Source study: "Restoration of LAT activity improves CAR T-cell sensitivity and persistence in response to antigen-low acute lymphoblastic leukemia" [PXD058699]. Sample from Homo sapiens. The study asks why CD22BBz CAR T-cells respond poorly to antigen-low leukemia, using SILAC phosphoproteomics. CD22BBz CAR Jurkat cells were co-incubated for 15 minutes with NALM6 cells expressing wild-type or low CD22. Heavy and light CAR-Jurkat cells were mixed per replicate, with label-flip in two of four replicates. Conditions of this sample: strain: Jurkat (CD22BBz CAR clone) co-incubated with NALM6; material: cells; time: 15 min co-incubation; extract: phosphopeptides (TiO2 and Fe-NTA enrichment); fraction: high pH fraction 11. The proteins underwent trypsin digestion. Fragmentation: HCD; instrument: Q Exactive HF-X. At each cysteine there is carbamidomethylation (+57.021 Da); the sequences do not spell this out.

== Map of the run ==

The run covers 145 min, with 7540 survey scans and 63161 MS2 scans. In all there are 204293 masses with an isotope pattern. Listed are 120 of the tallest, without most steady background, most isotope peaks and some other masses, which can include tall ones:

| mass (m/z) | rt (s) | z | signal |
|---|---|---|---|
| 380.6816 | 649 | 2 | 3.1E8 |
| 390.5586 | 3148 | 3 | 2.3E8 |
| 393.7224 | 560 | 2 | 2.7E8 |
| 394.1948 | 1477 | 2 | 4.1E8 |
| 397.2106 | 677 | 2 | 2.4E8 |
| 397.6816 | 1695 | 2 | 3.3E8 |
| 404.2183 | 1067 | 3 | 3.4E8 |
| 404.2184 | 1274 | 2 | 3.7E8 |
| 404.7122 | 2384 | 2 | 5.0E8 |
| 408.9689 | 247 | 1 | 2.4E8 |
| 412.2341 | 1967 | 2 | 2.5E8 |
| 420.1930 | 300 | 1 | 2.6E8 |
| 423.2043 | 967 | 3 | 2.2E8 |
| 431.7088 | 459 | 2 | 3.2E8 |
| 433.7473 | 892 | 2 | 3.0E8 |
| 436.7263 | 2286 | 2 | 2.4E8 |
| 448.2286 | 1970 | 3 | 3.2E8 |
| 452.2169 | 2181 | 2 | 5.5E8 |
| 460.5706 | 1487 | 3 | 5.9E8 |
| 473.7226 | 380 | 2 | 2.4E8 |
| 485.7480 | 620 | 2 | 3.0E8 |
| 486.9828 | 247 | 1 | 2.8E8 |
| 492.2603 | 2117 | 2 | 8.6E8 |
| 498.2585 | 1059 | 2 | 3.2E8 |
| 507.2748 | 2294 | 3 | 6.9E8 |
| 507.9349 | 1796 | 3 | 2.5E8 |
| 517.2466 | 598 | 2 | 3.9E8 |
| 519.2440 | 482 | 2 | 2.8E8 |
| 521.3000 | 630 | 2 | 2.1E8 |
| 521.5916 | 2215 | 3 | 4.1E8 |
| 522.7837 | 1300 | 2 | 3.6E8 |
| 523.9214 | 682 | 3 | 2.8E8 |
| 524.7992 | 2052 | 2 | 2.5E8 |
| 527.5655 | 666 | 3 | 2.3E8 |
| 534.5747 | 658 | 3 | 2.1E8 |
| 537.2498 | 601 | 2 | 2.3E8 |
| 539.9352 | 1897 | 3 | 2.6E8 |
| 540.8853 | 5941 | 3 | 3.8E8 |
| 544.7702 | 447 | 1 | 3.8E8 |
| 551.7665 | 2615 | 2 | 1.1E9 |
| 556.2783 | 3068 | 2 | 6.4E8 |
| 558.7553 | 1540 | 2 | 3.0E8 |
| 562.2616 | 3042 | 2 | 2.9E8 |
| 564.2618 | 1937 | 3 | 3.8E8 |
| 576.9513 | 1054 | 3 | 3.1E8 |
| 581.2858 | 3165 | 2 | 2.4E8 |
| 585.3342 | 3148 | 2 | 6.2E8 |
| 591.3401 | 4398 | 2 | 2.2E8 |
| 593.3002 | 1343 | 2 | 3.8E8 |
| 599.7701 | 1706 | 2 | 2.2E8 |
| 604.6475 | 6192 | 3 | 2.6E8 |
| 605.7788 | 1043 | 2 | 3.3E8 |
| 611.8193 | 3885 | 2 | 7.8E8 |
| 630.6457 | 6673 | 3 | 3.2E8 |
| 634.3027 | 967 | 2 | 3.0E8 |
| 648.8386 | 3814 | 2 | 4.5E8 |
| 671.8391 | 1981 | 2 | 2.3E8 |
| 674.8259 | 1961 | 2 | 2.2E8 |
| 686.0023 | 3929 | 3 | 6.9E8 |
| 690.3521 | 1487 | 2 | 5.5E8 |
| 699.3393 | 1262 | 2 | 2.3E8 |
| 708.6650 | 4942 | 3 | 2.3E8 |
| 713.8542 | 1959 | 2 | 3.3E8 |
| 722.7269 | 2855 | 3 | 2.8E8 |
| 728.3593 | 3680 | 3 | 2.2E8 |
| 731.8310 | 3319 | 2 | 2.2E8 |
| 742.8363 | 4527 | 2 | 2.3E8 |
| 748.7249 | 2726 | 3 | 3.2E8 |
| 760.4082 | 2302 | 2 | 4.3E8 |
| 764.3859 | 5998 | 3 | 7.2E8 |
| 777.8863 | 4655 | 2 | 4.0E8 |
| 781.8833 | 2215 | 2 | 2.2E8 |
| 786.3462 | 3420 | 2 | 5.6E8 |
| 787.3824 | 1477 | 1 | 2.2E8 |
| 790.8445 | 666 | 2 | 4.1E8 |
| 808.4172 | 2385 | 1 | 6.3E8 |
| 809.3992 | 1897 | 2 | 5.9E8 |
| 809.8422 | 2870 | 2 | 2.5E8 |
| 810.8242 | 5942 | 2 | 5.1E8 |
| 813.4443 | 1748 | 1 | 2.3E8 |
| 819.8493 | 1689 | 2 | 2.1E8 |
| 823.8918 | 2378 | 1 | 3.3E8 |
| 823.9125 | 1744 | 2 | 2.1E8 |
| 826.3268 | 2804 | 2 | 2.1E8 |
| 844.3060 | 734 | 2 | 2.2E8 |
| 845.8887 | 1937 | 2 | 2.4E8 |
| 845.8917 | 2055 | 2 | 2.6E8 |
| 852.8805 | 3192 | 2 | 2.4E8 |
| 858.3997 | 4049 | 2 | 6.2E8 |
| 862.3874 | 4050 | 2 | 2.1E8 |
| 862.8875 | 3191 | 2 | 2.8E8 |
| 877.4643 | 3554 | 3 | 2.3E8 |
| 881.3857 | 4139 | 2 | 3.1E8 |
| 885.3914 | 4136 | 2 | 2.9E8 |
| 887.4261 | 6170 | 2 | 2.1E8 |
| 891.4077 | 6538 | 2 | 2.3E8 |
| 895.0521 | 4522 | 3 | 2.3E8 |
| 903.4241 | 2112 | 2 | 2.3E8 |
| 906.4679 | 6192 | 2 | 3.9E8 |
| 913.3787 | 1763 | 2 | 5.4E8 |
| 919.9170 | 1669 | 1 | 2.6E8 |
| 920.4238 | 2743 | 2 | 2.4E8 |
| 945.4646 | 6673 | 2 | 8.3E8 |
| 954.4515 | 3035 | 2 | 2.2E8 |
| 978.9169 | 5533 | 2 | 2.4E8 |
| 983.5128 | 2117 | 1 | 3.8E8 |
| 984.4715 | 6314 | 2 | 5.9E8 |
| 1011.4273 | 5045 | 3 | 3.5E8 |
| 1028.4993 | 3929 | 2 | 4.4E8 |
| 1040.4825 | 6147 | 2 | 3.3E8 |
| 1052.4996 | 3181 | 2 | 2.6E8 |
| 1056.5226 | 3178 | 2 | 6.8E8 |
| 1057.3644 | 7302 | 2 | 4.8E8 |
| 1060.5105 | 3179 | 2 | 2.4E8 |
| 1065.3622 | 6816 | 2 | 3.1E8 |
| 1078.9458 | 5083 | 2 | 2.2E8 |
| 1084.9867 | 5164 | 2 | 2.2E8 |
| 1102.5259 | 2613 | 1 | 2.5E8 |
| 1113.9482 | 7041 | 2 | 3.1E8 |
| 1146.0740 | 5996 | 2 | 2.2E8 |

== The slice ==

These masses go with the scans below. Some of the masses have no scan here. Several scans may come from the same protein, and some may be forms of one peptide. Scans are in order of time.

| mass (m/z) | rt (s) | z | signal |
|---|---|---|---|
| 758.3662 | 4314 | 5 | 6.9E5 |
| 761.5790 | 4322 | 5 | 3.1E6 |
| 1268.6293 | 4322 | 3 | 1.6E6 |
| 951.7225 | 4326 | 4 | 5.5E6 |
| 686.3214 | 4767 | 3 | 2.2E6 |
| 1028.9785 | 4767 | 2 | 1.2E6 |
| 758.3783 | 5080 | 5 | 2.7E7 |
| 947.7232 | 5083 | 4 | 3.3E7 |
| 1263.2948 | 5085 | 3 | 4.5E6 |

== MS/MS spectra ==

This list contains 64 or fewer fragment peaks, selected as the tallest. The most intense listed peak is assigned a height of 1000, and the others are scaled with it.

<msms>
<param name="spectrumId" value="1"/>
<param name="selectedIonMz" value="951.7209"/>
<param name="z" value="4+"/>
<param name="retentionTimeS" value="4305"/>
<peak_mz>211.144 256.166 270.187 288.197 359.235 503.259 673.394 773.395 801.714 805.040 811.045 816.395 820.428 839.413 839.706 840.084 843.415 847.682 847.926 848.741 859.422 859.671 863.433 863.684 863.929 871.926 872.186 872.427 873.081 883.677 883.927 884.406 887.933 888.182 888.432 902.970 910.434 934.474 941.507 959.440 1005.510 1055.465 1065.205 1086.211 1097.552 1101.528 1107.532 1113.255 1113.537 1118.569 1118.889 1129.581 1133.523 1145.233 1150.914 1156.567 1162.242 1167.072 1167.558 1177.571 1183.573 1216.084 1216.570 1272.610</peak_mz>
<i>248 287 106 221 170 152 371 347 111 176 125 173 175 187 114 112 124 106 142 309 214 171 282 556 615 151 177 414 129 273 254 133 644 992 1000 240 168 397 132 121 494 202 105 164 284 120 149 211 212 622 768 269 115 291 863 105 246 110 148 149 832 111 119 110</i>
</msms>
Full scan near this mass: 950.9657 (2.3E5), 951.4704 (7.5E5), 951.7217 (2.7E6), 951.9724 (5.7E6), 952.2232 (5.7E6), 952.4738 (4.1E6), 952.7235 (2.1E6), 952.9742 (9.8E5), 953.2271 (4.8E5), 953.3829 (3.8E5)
Candidate sequences:
  AAIPPPVYEEQDR(+6.02)PR(+6.02)S(+79.97)PTGPSNSFLANM(+15.99)GGTVAHK(+4.03) (prob. 30%)
  AAIPPPVYEEQDR(+6.02)PR(+6.02)SPTGPSNS(+79.97)FLANM(+15.99)GGTVAHK(+4.03) (prob. 10%)
  AAIPPPVYEEQDR(+6.02)PR(+6.02)SPTGPS(+79.97)NSFLANM(+15.99)GGTVAHK(+4.03) (prob. 5%)
From: Splicing factor 45 (RBM17, Q96I25), if the peptide is right
Interpreted peaks for the leading candidate:
mz,ion
256.166,b3
270.187,y2-H2O
288.197,y2
359.235,y3
503.259,y10++
673.394,y7
820.428,y8
887.933,y32++++
888.182,y32++++ iso1
888.432,y32++++ iso2
934.474,y9
941.507,y10-CH4SO
1005.510,y10
1183.573,y32+++

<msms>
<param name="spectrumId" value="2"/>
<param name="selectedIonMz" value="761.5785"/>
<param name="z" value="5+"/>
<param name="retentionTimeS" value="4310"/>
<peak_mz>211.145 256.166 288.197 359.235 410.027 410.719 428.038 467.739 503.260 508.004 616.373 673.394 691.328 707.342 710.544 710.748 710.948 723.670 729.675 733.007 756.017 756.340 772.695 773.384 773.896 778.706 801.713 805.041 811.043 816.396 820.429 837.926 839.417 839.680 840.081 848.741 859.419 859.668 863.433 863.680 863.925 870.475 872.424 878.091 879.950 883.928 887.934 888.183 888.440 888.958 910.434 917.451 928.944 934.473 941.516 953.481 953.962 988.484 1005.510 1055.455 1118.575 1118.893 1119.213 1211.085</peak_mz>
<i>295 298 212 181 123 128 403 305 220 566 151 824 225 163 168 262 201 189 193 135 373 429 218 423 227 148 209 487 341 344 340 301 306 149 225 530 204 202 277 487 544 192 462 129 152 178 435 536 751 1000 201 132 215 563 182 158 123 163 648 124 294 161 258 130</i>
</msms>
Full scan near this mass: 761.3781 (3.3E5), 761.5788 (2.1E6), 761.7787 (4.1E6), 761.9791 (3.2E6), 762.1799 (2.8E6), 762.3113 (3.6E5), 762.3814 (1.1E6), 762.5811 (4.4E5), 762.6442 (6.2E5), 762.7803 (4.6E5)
Candidate sequences:
  AAIPPPVYEEQDR(+6.02)PR(+6.02)S(+79.97)PTGPSNSFLANM(+15.99)GGTVAHK(+4.03) (prob. 75%)
From: Splicing factor 45 (RBM17, Q96I25), if the peptide is right
Interpreted peaks:
mz,ion
256.166,b3
288.197,y2
359.235,y3
410.719,y8++
467.739,y9++
503.260,y10++
616.373,y6
673.394,y7
710.544,y32^5
710.748,y32^5 iso1
710.948,y32^5 iso2
820.429,y8
870.475,y9-CH4SO
917.451,y9-NH3
934.473,y9
941.516,y10-CH4SO
953.481,y19++
988.484,y10-NH3
1005.510,y10

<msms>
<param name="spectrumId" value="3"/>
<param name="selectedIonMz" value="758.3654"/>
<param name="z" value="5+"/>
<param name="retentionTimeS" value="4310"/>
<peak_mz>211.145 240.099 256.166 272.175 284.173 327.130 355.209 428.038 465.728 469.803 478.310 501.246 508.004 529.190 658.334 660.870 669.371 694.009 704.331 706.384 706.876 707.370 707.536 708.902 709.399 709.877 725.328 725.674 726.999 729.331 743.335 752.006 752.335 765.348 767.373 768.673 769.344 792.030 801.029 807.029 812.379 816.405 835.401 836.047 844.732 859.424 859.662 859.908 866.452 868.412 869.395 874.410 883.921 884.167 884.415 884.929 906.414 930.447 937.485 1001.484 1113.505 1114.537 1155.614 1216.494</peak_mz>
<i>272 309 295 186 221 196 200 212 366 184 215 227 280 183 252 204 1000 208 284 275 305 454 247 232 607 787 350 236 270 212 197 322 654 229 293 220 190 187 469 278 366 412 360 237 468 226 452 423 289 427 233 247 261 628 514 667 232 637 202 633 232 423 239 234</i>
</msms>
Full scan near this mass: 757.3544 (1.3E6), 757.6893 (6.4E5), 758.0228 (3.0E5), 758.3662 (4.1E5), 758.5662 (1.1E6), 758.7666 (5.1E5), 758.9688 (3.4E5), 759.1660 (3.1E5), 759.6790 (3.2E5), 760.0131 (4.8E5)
Candidate sequences:
  AAIPPPVYEEQDRPRS(+79.97)PTGPSNSFLANM(+15.99)GGTVAHK (prob. 55%)
  AAIPPPVYEEQDRPRSPTGPS(+79.97)NSFLANM(+15.99)GGTVAHK (prob. 10%)
  AAIPPPVYEEQDRPRSPTGPSNS(+79.97)FLANM(+15.99)GGTVAHK (prob. 10%)
  AAIPPPVYEEQDRPRSPT(+79.97)GPSNSFLANM(+15.99)GGTVAHK (prob. 10%)
From: Splicing factor 45 (RBM17, Q96I25)
Interpreted peaks for the leading candidate:
mz,ion
256.166,b3
284.173,y2
355.209,y3
465.728,y9++
501.246,y10++
669.371,y7
816.405,y8
866.452,y9-CH4SO
930.447,y9
937.485,y10-CH4SO
1001.484,y10

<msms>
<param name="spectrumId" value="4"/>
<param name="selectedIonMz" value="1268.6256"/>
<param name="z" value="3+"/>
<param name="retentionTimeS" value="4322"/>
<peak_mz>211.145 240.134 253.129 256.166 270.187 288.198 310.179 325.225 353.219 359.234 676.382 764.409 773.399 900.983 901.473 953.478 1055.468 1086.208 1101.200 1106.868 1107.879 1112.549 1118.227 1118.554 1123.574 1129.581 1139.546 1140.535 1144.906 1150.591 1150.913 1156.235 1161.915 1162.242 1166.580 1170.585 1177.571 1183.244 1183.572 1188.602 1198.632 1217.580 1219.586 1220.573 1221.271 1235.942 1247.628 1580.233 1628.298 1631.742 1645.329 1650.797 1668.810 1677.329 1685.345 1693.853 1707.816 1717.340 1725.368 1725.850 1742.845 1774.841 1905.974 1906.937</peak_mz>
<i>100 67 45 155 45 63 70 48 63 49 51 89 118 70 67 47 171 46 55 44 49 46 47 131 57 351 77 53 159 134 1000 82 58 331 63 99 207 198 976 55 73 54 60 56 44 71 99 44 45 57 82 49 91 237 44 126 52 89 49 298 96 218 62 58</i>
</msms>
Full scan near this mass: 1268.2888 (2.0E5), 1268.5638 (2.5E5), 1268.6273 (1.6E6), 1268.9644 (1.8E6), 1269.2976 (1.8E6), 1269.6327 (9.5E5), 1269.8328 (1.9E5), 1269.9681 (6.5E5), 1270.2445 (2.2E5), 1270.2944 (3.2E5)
Candidate sequences:
  AAIPPPVYEEQDR(+6.02)PR(+6.02)S(+79.97)PTGPSNSFLANM(+15.99)GGTVAHK(+4.03) (prob. 85%)
From: Splicing factor 45 (RBM17, Q96I25)
Interpreted peaks:
mz,ion
256.166,b3
270.187,y2-H2O
288.198,y2
325.225,a4
353.219,b4
359.234,y3
900.983,b16-H3PO4++
953.478,y19++
1166.580,y22++
1183.572,y32+++
1198.632,y23-H3PO4++
1217.580,b22-H2O++
1221.271,y33+++
1247.628,y23++
1668.810,y30-H2O++
1677.329,y31-H3PO4++
1717.340,y31-H2O++
1725.850,y32-H3PO4++
1774.841,y32++
1905.974,y19

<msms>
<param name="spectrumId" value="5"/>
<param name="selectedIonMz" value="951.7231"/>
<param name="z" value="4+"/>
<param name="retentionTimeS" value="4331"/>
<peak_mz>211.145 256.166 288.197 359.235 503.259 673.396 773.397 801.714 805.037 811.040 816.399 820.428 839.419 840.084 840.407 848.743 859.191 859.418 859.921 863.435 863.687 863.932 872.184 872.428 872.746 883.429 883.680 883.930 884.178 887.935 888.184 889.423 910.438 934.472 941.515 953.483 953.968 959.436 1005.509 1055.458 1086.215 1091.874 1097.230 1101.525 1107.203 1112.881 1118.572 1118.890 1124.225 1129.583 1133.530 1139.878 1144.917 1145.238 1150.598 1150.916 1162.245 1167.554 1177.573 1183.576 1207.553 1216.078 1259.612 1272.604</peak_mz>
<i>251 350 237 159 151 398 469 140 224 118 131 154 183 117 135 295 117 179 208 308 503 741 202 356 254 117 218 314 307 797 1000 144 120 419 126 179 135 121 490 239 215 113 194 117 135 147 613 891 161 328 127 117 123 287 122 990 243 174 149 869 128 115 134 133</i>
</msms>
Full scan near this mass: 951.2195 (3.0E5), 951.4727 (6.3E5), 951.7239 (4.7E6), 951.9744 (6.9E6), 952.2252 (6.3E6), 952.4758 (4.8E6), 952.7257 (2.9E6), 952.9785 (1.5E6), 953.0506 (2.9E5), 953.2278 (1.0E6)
Same neutral mass as scan 4, at another charge and at about the same time. Recurring here: scan 4's b3, y2, y3, y19++ and y32+++.
Candidate sequences:
  AAIPPPVYEEQDR(+6.02)PR(+6.02)S(+79.97)PTGPSNSFLANM(+15.99)GGTVAHK(+4.03) (prob. 55%)
  AAIPPPVY(+79.97)EEQDR(+6.02)PR(+6.02)SPTGPSNSFLANM(+15.99)GGTVAHK(+4.03) (prob. 20%)
  AAIPPPVYEEQDR(+6.02)PR(+6.02)SPTGPSNS(+79.97)FLANM(+15.99)GGTVAHK(+4.03) (prob. 10%)
From: Splicing factor 45 (RBM17, Q96I25)
Interpreted peaks for the leading candidate:
mz,ion
256.166,b3
288.197,y2
359.235,y3
503.259,y10++
673.396,y7
820.428,y8
887.935,y32++++
888.184,y32++++ iso1
934.472,y9
941.515,y10-CH4SO
953.483,y19++
1005.509,y10
1183.576,y32+++

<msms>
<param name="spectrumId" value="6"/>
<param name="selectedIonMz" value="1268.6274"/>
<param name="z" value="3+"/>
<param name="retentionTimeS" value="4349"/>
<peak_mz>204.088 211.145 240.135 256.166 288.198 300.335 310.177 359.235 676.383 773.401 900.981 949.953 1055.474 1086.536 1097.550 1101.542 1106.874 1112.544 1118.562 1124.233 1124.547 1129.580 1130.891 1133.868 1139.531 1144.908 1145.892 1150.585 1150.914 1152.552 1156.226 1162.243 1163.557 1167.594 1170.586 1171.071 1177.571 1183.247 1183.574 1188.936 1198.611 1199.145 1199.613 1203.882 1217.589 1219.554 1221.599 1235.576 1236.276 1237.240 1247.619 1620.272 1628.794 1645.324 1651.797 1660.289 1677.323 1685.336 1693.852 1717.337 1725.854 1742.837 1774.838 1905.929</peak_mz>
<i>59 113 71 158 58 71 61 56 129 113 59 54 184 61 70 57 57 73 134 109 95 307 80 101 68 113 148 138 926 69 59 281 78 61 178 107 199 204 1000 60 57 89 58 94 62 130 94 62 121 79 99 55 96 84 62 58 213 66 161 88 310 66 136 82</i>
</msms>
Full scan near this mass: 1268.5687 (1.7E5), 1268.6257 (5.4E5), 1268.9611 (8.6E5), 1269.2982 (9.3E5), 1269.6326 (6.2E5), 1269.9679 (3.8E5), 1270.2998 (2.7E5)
Candidate sequences:
  AAIPPPVYEEQDR(+6.02)PR(+6.02)S(+79.97)PTGPSNSFLANM(+15.99)GGTVAHK(+4.03) (prob. 45%)
  AAIPPPVYEEQDR(+6.02)PR(+6.02)SPTGPSNS(+79.97)FLANM(+15.99)GGTVAHK(+4.03) (prob. 5%)
  AAIPPPVYEEQDR(+6.02)PR(+6.02)SPTGPSNSFLANM(+15.99)GGT(+79.97)VAHK(+4.03) (prob. 5%)
From: Splicing factor 45 (RBM17, Q96I25), if the peptide is right
Interpreted peaks for the leading candidate:
mz,ion
256.166,b3
288.198,y2
359.235,y3
900.981,b16-H3PO4++
949.953,b16++
1177.571,b11-H2O
1183.574,y32+++
1198.611,y23-H3PO4++
1217.589,b22-H2O++
1247.619,y23++
1620.272,y29-H2O++
1628.794,y30-H3PO4++
1677.323,y31-H3PO4++
1717.337,y31-H2O++
1725.854,y32-H3PO4++
1742.837,y32-CH4SO++
1774.838,y32++
1905.929,y19

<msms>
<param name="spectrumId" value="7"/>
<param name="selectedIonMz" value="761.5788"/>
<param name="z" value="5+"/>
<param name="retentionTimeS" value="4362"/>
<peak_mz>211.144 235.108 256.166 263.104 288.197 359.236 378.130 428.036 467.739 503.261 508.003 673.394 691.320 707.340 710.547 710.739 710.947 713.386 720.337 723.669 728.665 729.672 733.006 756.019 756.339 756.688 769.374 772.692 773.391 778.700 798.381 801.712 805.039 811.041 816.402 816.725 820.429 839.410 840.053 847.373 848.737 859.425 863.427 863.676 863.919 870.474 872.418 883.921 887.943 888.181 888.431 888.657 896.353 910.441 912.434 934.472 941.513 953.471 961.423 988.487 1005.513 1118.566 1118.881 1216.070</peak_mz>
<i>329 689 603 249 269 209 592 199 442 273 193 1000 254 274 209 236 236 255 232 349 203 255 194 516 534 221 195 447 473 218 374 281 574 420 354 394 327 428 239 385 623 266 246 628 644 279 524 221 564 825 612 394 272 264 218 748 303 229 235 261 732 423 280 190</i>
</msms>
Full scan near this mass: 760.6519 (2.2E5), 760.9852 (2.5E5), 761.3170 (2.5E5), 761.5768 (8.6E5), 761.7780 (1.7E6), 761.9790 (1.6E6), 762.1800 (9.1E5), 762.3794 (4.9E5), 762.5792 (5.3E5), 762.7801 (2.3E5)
The same neutral mass as scan 4, at another charge. Recurring here: scan 4's b3, y2, y3 and y19++.
Candidate sequences:
  AAIPPPVYEEQDR(+6.02)PR(+6.02)S(+79.97)PTGPSNSFLANM(+15.99)GGTVAHK(+4.03) (prob. 70%)
  AAIPPPVY(+79.97)EEQDR(+6.02)PR(+6.02)SPTGPSNSFLANM(+15.99)GGTVAHK(+4.03) (prob. 10%)
From: Splicing factor 45 (RBM17, Q96I25), if the peptide is right
Interpreted peaks for the leading candidate:
mz,ion
256.166,b3
288.197,y2
359.236,y3
467.739,y9++
503.261,y10++
673.394,y7
710.547,y32^5
820.429,y8
870.474,y9-CH4SO
934.472,y9
941.513,y10-CH4SO
953.471,y19++
988.487,y10-NH3
1005.513,y10
1118.881,y30+++

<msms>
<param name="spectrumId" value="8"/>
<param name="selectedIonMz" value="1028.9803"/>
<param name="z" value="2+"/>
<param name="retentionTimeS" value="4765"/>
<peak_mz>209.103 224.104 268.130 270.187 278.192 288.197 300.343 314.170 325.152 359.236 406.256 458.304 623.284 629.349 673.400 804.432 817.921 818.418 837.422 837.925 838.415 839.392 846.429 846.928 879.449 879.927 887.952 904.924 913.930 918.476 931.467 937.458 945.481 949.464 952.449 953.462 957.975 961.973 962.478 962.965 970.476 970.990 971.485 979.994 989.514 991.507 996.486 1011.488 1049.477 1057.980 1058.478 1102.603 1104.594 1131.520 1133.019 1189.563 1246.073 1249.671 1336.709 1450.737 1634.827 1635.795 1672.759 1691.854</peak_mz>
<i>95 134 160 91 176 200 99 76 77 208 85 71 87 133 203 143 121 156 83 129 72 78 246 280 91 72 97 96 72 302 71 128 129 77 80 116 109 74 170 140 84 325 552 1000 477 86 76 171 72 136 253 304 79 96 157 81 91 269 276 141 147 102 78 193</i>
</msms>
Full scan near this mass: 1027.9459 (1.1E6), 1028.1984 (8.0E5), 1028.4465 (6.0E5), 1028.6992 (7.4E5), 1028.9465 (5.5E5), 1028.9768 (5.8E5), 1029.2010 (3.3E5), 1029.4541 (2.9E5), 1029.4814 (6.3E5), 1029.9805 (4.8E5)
Candidate sequences:
  S(+79.97)PTGPSNSFLANMGGTVAHK(+4.03) (prob. 90%)
  SPT(+79.97)GPSNSFLANMGGTVAHK(+4.03) (prob. 10%)
From: Splicing factor 45 (RBM17, Q96I25)
Interpreted peaks for the leading candidate:
mz,ion
209.103,int(AH)
268.130,b3-H3PO4
270.187,y2-H2O
288.197,y2
325.152,b4-H3PO4
359.236,y3
458.304,y4
623.284,b7-H3PO4
673.400,y7
804.432,y8
817.921,y16++
818.418,y16++ iso1
837.422,y17-H2O++
837.925,y17-NH3++
846.429,y17++
846.928,y17++ iso1
887.952,y18-H2O++
904.924,b19-H3PO4++
918.476,y9
945.481,y19++
970.476,b10-H3PO4
979.994,precursor-H3PO4++
989.514,y10
1102.603,y11
1249.671,y12
1336.709,y13
1450.737,y14
1634.827,y16
1691.854,y17

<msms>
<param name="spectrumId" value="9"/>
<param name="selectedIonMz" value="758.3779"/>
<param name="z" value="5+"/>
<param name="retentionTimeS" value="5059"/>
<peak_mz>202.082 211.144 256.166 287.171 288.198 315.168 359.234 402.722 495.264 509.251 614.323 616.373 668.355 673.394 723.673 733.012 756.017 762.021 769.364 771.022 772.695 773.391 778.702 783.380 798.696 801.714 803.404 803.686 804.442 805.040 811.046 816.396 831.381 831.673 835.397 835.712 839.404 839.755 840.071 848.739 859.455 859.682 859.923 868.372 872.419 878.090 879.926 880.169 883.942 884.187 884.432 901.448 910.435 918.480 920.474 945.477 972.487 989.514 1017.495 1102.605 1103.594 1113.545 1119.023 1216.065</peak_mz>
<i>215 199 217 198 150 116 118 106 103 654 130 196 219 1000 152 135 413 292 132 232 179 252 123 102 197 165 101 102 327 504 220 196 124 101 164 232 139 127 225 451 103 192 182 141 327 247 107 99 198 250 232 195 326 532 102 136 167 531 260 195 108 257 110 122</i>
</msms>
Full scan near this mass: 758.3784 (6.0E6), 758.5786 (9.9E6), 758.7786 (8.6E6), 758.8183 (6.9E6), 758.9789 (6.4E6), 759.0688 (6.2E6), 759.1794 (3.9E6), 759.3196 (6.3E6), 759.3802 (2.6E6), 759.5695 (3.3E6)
Against scan 4, this peptide measures about 16.00 Da lighter. The peaks in common include scan 4's b3, y2 and y3. Moved by the same mass, divided by the ion's charge: that scan's y19++ to 945.477.
Candidate sequences:
  AAIPPPVYEEQDR(+6.02)PR(+6.02)S(+79.97)PTGPSNSFLANMGGTVAHK(+4.03) (prob. 75%)
From: Splicing factor 45 (RBM17, Q96I25), if the peptide is right
Interpreted peaks:
mz,ion
256.166,b3
288.198,y2
315.168,int(GGTV)
359.234,y3
402.722,y8++
495.264,y10++
616.373,y6
673.394,y7
804.442,y8
901.448,y9-NH3
918.480,y9
945.477,y19++
972.487,y10-NH3
989.514,y10
1102.605,y11
1113.545,y30+++

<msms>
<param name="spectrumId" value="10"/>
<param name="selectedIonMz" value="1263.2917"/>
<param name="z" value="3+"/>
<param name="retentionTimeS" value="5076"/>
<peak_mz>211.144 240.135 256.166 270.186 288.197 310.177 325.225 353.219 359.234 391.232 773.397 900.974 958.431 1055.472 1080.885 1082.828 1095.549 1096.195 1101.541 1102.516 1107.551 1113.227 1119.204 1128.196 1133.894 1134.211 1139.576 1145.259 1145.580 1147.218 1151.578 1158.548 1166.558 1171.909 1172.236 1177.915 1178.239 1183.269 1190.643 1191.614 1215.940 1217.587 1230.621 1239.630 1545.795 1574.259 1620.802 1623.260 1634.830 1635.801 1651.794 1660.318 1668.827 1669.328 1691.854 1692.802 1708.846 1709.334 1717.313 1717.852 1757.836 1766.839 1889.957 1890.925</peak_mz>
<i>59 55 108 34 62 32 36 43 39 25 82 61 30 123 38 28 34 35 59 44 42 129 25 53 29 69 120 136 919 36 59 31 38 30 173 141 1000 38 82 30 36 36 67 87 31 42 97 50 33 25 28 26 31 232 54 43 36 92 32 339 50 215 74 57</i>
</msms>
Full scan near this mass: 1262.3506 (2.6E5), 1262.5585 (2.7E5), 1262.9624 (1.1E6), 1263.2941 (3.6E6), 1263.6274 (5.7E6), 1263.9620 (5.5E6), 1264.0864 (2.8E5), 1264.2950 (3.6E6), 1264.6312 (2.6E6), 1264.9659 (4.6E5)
Compared with scan 4, the neutral mass is about 16.00 Da lighter. Shared peaks include scan 4's b3, b4, y2 and y3. Shifted by that mass, divided by the ion's charge: scan 4's y19 to 1889.957, y23++ to 1239.630, y32++ to 1766.839, y32+++ to 1178.239, y33+++ to 1215.940.
Candidate sequences:
  AAIPPPVYEEQDR(+6.02)PR(+6.02)S(+79.97)PTGPSNSFLANMGGTVAHK(+4.03) (prob. 90%)
From: Splicing factor 45 (RBM17, Q96I25)
Interpreted peaks:
mz,ion
256.166,b3
270.186,y2-H2O
288.197,y2
325.225,a4
353.219,b4
359.234,y3
391.232,int(PPPV)
900.974,b16-H3PO4++
1101.541,y21-NH3++
1158.548,y22++
1178.239,y32+++
1190.643,y23-H3PO4++
1215.940,y33+++
1217.587,b22-H2O++
1230.621,precursor-H3PO4+++
1239.630,y23++
1620.802,y30-H3PO4++
1634.830,y16
1669.328,y31-H3PO4++
1691.854,y17
1709.334,y31-H2O++
1717.852,y32-H3PO4++
1757.836,y32-H2O++
1766.839,y32++
1889.957,y19

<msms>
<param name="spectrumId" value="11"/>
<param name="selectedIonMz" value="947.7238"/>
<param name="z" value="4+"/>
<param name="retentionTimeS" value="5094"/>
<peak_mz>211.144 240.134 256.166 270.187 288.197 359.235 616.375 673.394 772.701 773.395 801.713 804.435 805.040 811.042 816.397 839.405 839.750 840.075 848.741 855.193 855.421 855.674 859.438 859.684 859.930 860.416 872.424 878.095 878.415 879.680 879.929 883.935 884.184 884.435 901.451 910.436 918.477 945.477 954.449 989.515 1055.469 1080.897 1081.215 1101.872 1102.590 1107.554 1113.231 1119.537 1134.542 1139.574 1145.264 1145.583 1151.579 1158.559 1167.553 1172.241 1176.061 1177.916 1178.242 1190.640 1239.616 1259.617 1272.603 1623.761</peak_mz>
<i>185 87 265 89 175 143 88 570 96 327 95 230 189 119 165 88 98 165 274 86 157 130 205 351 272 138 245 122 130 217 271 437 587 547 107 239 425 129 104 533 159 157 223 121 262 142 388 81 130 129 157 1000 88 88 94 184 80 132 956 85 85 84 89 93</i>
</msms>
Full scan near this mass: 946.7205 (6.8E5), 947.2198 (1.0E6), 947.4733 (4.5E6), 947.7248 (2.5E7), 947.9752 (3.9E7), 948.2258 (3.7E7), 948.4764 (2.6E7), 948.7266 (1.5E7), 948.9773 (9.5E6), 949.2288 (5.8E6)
Same neutral mass as scan 10, in a different charge state and at about the same time. Shared peaks include scan 10's b3, y2, y3, y22++, y23++ and y32+++.
Candidate sequences:
  AAIPPPVYEEQDR(+6.02)PR(+6.02)S(+79.97)PTGPSNSFLANMGGTVAHK(+4.03) (prob. 85%)
From: Splicing factor 45 (RBM17, Q96I25)
Interpreted peaks:
mz,ion
256.166,b3
270.187,y2-H2O
288.197,y2
359.235,y3
616.375,y6
673.394,y7
804.435,y8
883.935,y32++++
884.184,y32++++ iso1
884.435,y32++++ iso2
901.451,y9-NH3
918.477,y9
945.477,y19++
989.515,y10
1102.590,y11
1158.559,y22++
1167.553,b33+++
1178.242,y32+++
1190.640,y23-H3PO4++
1239.616,y23++

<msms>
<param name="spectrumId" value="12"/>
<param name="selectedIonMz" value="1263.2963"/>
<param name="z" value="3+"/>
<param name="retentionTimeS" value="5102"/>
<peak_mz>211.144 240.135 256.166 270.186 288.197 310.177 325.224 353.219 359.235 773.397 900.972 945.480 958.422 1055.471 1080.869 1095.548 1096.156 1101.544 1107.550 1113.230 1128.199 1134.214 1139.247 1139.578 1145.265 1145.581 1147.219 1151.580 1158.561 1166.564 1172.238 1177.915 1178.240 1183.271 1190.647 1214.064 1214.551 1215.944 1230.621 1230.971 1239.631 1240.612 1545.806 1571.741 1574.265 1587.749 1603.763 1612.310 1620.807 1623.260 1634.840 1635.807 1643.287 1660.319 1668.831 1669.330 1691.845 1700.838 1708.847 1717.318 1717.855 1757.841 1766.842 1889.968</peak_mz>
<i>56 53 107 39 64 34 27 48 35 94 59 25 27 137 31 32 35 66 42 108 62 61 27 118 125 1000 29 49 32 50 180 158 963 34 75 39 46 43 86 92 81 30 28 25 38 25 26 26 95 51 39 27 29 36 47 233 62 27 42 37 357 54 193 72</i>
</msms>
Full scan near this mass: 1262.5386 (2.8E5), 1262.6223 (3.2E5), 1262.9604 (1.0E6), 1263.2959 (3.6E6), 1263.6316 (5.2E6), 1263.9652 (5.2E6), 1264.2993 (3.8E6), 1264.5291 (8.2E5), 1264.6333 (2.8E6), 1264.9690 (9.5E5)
The same neutral mass as scan 11, in a different charge state and at about the same time. Recurring here: scan 11's b3, y2, y3, y19++, y22++, y23++ and y32+++.
Candidate sequences:
  AAIPPPVYEEQDR(+6.02)PR(+6.02)S(+79.97)PTGPSNSFLANMGGTVAHK(+4.03) (prob. 90%)
From: Splicing factor 45 (RBM17, Q96I25)
Interpreted peaks:
mz,ion
256.166,b3
270.186,y2-H2O
288.197,y2
325.224,a4
353.219,b4
359.235,y3
900.972,b16-H3PO4++
945.480,y19++
1101.544,y21-NH3++
1158.561,y22++
1178.240,y32+++
1190.647,y23-H3PO4++
1215.944,y33+++
1230.621,precursor-H3PO4+++
1239.631,y23++
1571.741,y28++
1620.807,y30-H3PO4++
1634.840,y16
1669.330,y31-H3PO4++
1691.845,y17
1717.855,y32-H3PO4++
1757.841,y32-H2O++
1766.842,y32++
1889.968,y19

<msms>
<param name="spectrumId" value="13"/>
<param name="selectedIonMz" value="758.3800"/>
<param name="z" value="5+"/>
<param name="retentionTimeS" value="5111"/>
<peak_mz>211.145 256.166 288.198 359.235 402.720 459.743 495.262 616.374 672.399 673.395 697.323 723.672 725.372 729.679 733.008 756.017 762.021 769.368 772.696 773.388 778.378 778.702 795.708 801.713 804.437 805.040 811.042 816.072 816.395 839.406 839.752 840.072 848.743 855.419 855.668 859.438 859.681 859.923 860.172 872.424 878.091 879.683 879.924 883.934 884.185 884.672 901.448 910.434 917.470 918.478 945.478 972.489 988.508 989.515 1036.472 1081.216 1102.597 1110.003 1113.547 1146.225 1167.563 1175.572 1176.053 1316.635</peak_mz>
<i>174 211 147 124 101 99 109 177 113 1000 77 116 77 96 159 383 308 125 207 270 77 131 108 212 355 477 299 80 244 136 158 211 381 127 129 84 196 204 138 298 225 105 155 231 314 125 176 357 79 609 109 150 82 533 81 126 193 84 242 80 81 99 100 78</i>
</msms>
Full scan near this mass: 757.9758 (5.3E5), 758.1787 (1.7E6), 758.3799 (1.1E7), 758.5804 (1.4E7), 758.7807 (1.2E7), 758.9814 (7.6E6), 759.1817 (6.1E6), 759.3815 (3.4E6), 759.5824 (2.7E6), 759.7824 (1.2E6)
Same neutral mass as scan 11, at another charge and at about the same time. The peaks in common include scan 11's y3, y6, y7, y8, y9, y10, y11 and y19++.
Candidate sequences:
  AAIPPPVYEEQDR(+6.02)PR(+6.02)S(+79.97)PTGPSNSFLANMGGTVAHK(+4.03) (prob. 75%)
  AAIPPPVY(+79.97)EEQDR(+6.02)PR(+6.02)SPTGPSNSFLANMGGTVAHK(+4.03) (prob. 5%)
From: Splicing factor 45 (RBM17, Q96I25), if the peptide is right
Interpreted peaks for the leading candidate:
mz,ion
256.166,b3
288.198,y2
359.235,y3
402.720,y8++
459.743,y9++
495.262,y10++
616.374,y6
673.395,y7
804.437,y8
901.448,y9-NH3
918.478,y9
945.478,y19++
972.489,y10-NH3
989.515,y10
1102.597,y11
1113.547,y30+++
1167.563,b33+++

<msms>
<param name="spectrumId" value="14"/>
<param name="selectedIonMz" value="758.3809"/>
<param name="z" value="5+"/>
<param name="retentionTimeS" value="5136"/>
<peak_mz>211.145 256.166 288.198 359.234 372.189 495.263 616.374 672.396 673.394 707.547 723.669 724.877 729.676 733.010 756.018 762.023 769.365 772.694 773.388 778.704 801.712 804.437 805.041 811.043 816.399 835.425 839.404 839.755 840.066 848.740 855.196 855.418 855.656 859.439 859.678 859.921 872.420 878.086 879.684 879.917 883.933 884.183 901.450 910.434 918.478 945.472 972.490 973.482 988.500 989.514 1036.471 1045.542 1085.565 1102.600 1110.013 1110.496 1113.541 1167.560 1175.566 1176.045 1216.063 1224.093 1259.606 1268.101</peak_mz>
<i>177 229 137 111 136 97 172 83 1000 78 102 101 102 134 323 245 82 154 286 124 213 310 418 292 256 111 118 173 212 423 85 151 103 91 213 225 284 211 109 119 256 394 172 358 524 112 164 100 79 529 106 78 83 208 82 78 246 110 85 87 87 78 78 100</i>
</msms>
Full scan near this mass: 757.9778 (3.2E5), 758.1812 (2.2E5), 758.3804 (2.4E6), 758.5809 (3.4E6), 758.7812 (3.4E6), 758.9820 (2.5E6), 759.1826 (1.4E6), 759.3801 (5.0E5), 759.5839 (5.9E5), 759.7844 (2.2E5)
Same neutral mass as scan 12, in a different charge state. The peaks in common include scan 12's b3, y2, y3 and y19++.
Candidate sequences:
  AAIPPPVYEEQDR(+6.02)PR(+6.02)S(+79.97)PTGPSNSFLANMGGTVAHK(+4.03) (prob. 65%)
  AAIPPPVY(+79.97)EEQDR(+6.02)PR(+6.02)SPTGPSNSFLANMGGTVAHK(+4.03) (prob. 5%)
  AAIPPPVYEEQDR(+6.02)PR(+6.02)SPTGPS(+79.97)NSFLANMGGTVAHK(+4.03) (prob. 5%)
  AAIPPPVYEEQDR(+6.02)PR(+6.02)SPTGPSNS(+79.97)FLANMGGTVAHK(+4.03) (prob. 5%)
From: Splicing factor 45 (RBM17, Q96I25)
Interpreted peaks for the leading candidate:
mz,ion
256.166,b3
288.198,y2
359.234,y3
495.263,y10++
616.374,y6
673.394,y7
804.437,y8
901.450,y9-NH3
918.478,y9
945.472,y19++
972.490,y10-NH3
989.514,y10
1085.565,y11-NH3
1102.600,y11
1113.541,y30+++
1167.560,b33+++

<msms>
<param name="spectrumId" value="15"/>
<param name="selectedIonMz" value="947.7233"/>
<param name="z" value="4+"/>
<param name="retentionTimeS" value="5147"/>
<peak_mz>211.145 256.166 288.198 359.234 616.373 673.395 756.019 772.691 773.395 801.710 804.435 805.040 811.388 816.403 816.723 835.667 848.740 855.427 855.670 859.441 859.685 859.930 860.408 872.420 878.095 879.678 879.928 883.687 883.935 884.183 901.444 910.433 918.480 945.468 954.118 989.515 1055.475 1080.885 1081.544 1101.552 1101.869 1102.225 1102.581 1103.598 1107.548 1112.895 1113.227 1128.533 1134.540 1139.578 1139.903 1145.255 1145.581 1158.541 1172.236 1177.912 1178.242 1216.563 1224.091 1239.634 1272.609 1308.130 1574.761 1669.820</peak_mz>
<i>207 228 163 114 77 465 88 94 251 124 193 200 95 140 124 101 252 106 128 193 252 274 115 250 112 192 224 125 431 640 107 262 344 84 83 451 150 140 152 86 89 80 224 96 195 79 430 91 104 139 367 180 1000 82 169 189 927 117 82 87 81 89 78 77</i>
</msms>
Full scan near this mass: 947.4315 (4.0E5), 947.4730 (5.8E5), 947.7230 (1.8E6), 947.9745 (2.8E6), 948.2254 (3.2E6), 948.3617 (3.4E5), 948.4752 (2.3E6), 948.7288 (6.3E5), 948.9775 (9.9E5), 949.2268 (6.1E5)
The same precursor as scan 11. Shared peaks include scan 11's y6, y7, y8, y9, y10, y23++, y32+++ and y32++++.
Candidate sequences:
  AAIPPPVYEEQDR(+6.02)PR(+6.02)S(+79.97)PTGPSNSFLANMGGTVAHK(+4.03) (prob. 70%)
  AAIPPPVYEEQDR(+6.02)PR(+6.02)SPTGPS(+79.97)NSFLANMGGTVAHK(+4.03) (prob. 5%)
  AAIPPPVYEEQDR(+6.02)PR(+6.02)SPTGPSNS(+79.97)FLANMGGTVAHK(+4.03) (prob. 5%)
From: Splicing factor 45 (RBM17, Q96I25), if the peptide is right
Interpreted peaks for the leading candidate:
mz,ion
256.166,b3
288.198,y2
359.234,y3
616.373,y6
673.395,y7
804.435,y8
883.935,y32++++
884.183,y32++++ iso1
901.444,y9-NH3
918.480,y9
989.515,y10
1178.242,y32+++
1239.634,y23++
1669.820,y30++

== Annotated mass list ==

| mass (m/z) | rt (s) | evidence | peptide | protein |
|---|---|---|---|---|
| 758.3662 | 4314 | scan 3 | AAIPPPVYEEQDRPRS(+79.97)PTGPSNSFLANM(+15.99)GGTVAHK (site uncertain) | RBM17 |
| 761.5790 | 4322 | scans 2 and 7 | AAIPPPVYEEQDR(+6.02)PR(+6.02)S(+79.97)PTGPSNSFLANM(+15.99)GGTVAHK(+4.03) (uncertain) | RBM17, if the peptide is right |
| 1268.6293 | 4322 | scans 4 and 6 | AAIPPPVYEEQDR(+6.02)PR(+6.02)S(+79.97)PTGPSNSFLANM(+15.99)GGTVAHK(+4.03) | RBM17 |
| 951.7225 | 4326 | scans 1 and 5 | AAIPPPVYEEQDR(+6.02)PR(+6.02)S(+79.97)PTGPSNSFLANM(+15.99)GGTVAHK(+4.03) (site uncertain) | RBM17 |
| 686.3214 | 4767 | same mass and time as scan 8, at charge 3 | S(+79.97)PTGPSNSFLANMGGTVAHK(+4.03) (site uncertain) | RBM17 |
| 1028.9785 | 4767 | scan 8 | S(+79.97)PTGPSNSFLANMGGTVAHK(+4.03) (site uncertain) | RBM17 |
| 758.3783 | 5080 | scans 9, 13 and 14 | AAIPPPVYEEQDR(+6.02)PR(+6.02)S(+79.97)PTGPSNSFLANMGGTVAHK(+4.03) (uncertain) | RBM17, if the peptide is right |
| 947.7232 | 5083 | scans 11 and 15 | AAIPPPVYEEQDR(+6.02)PR(+6.02)S(+79.97)PTGPSNSFLANMGGTVAHK(+4.03) | RBM17 |
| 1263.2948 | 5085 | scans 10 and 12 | AAIPPPVYEEQDR(+6.02)PR(+6.02)S(+79.97)PTGPSNSFLANMGGTVAHK(+4.03) | RBM17 |

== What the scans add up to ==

- Scans 3, 4, 5, 8, 10, 11, 12 and 14: 2 peptides of Splicing factor 45 (RBM17, Q96I25). These scans cover residues 207-241 of its 401 residues. Scans 1, 2, 6, 7, 9, 13 and 15 may belong here too.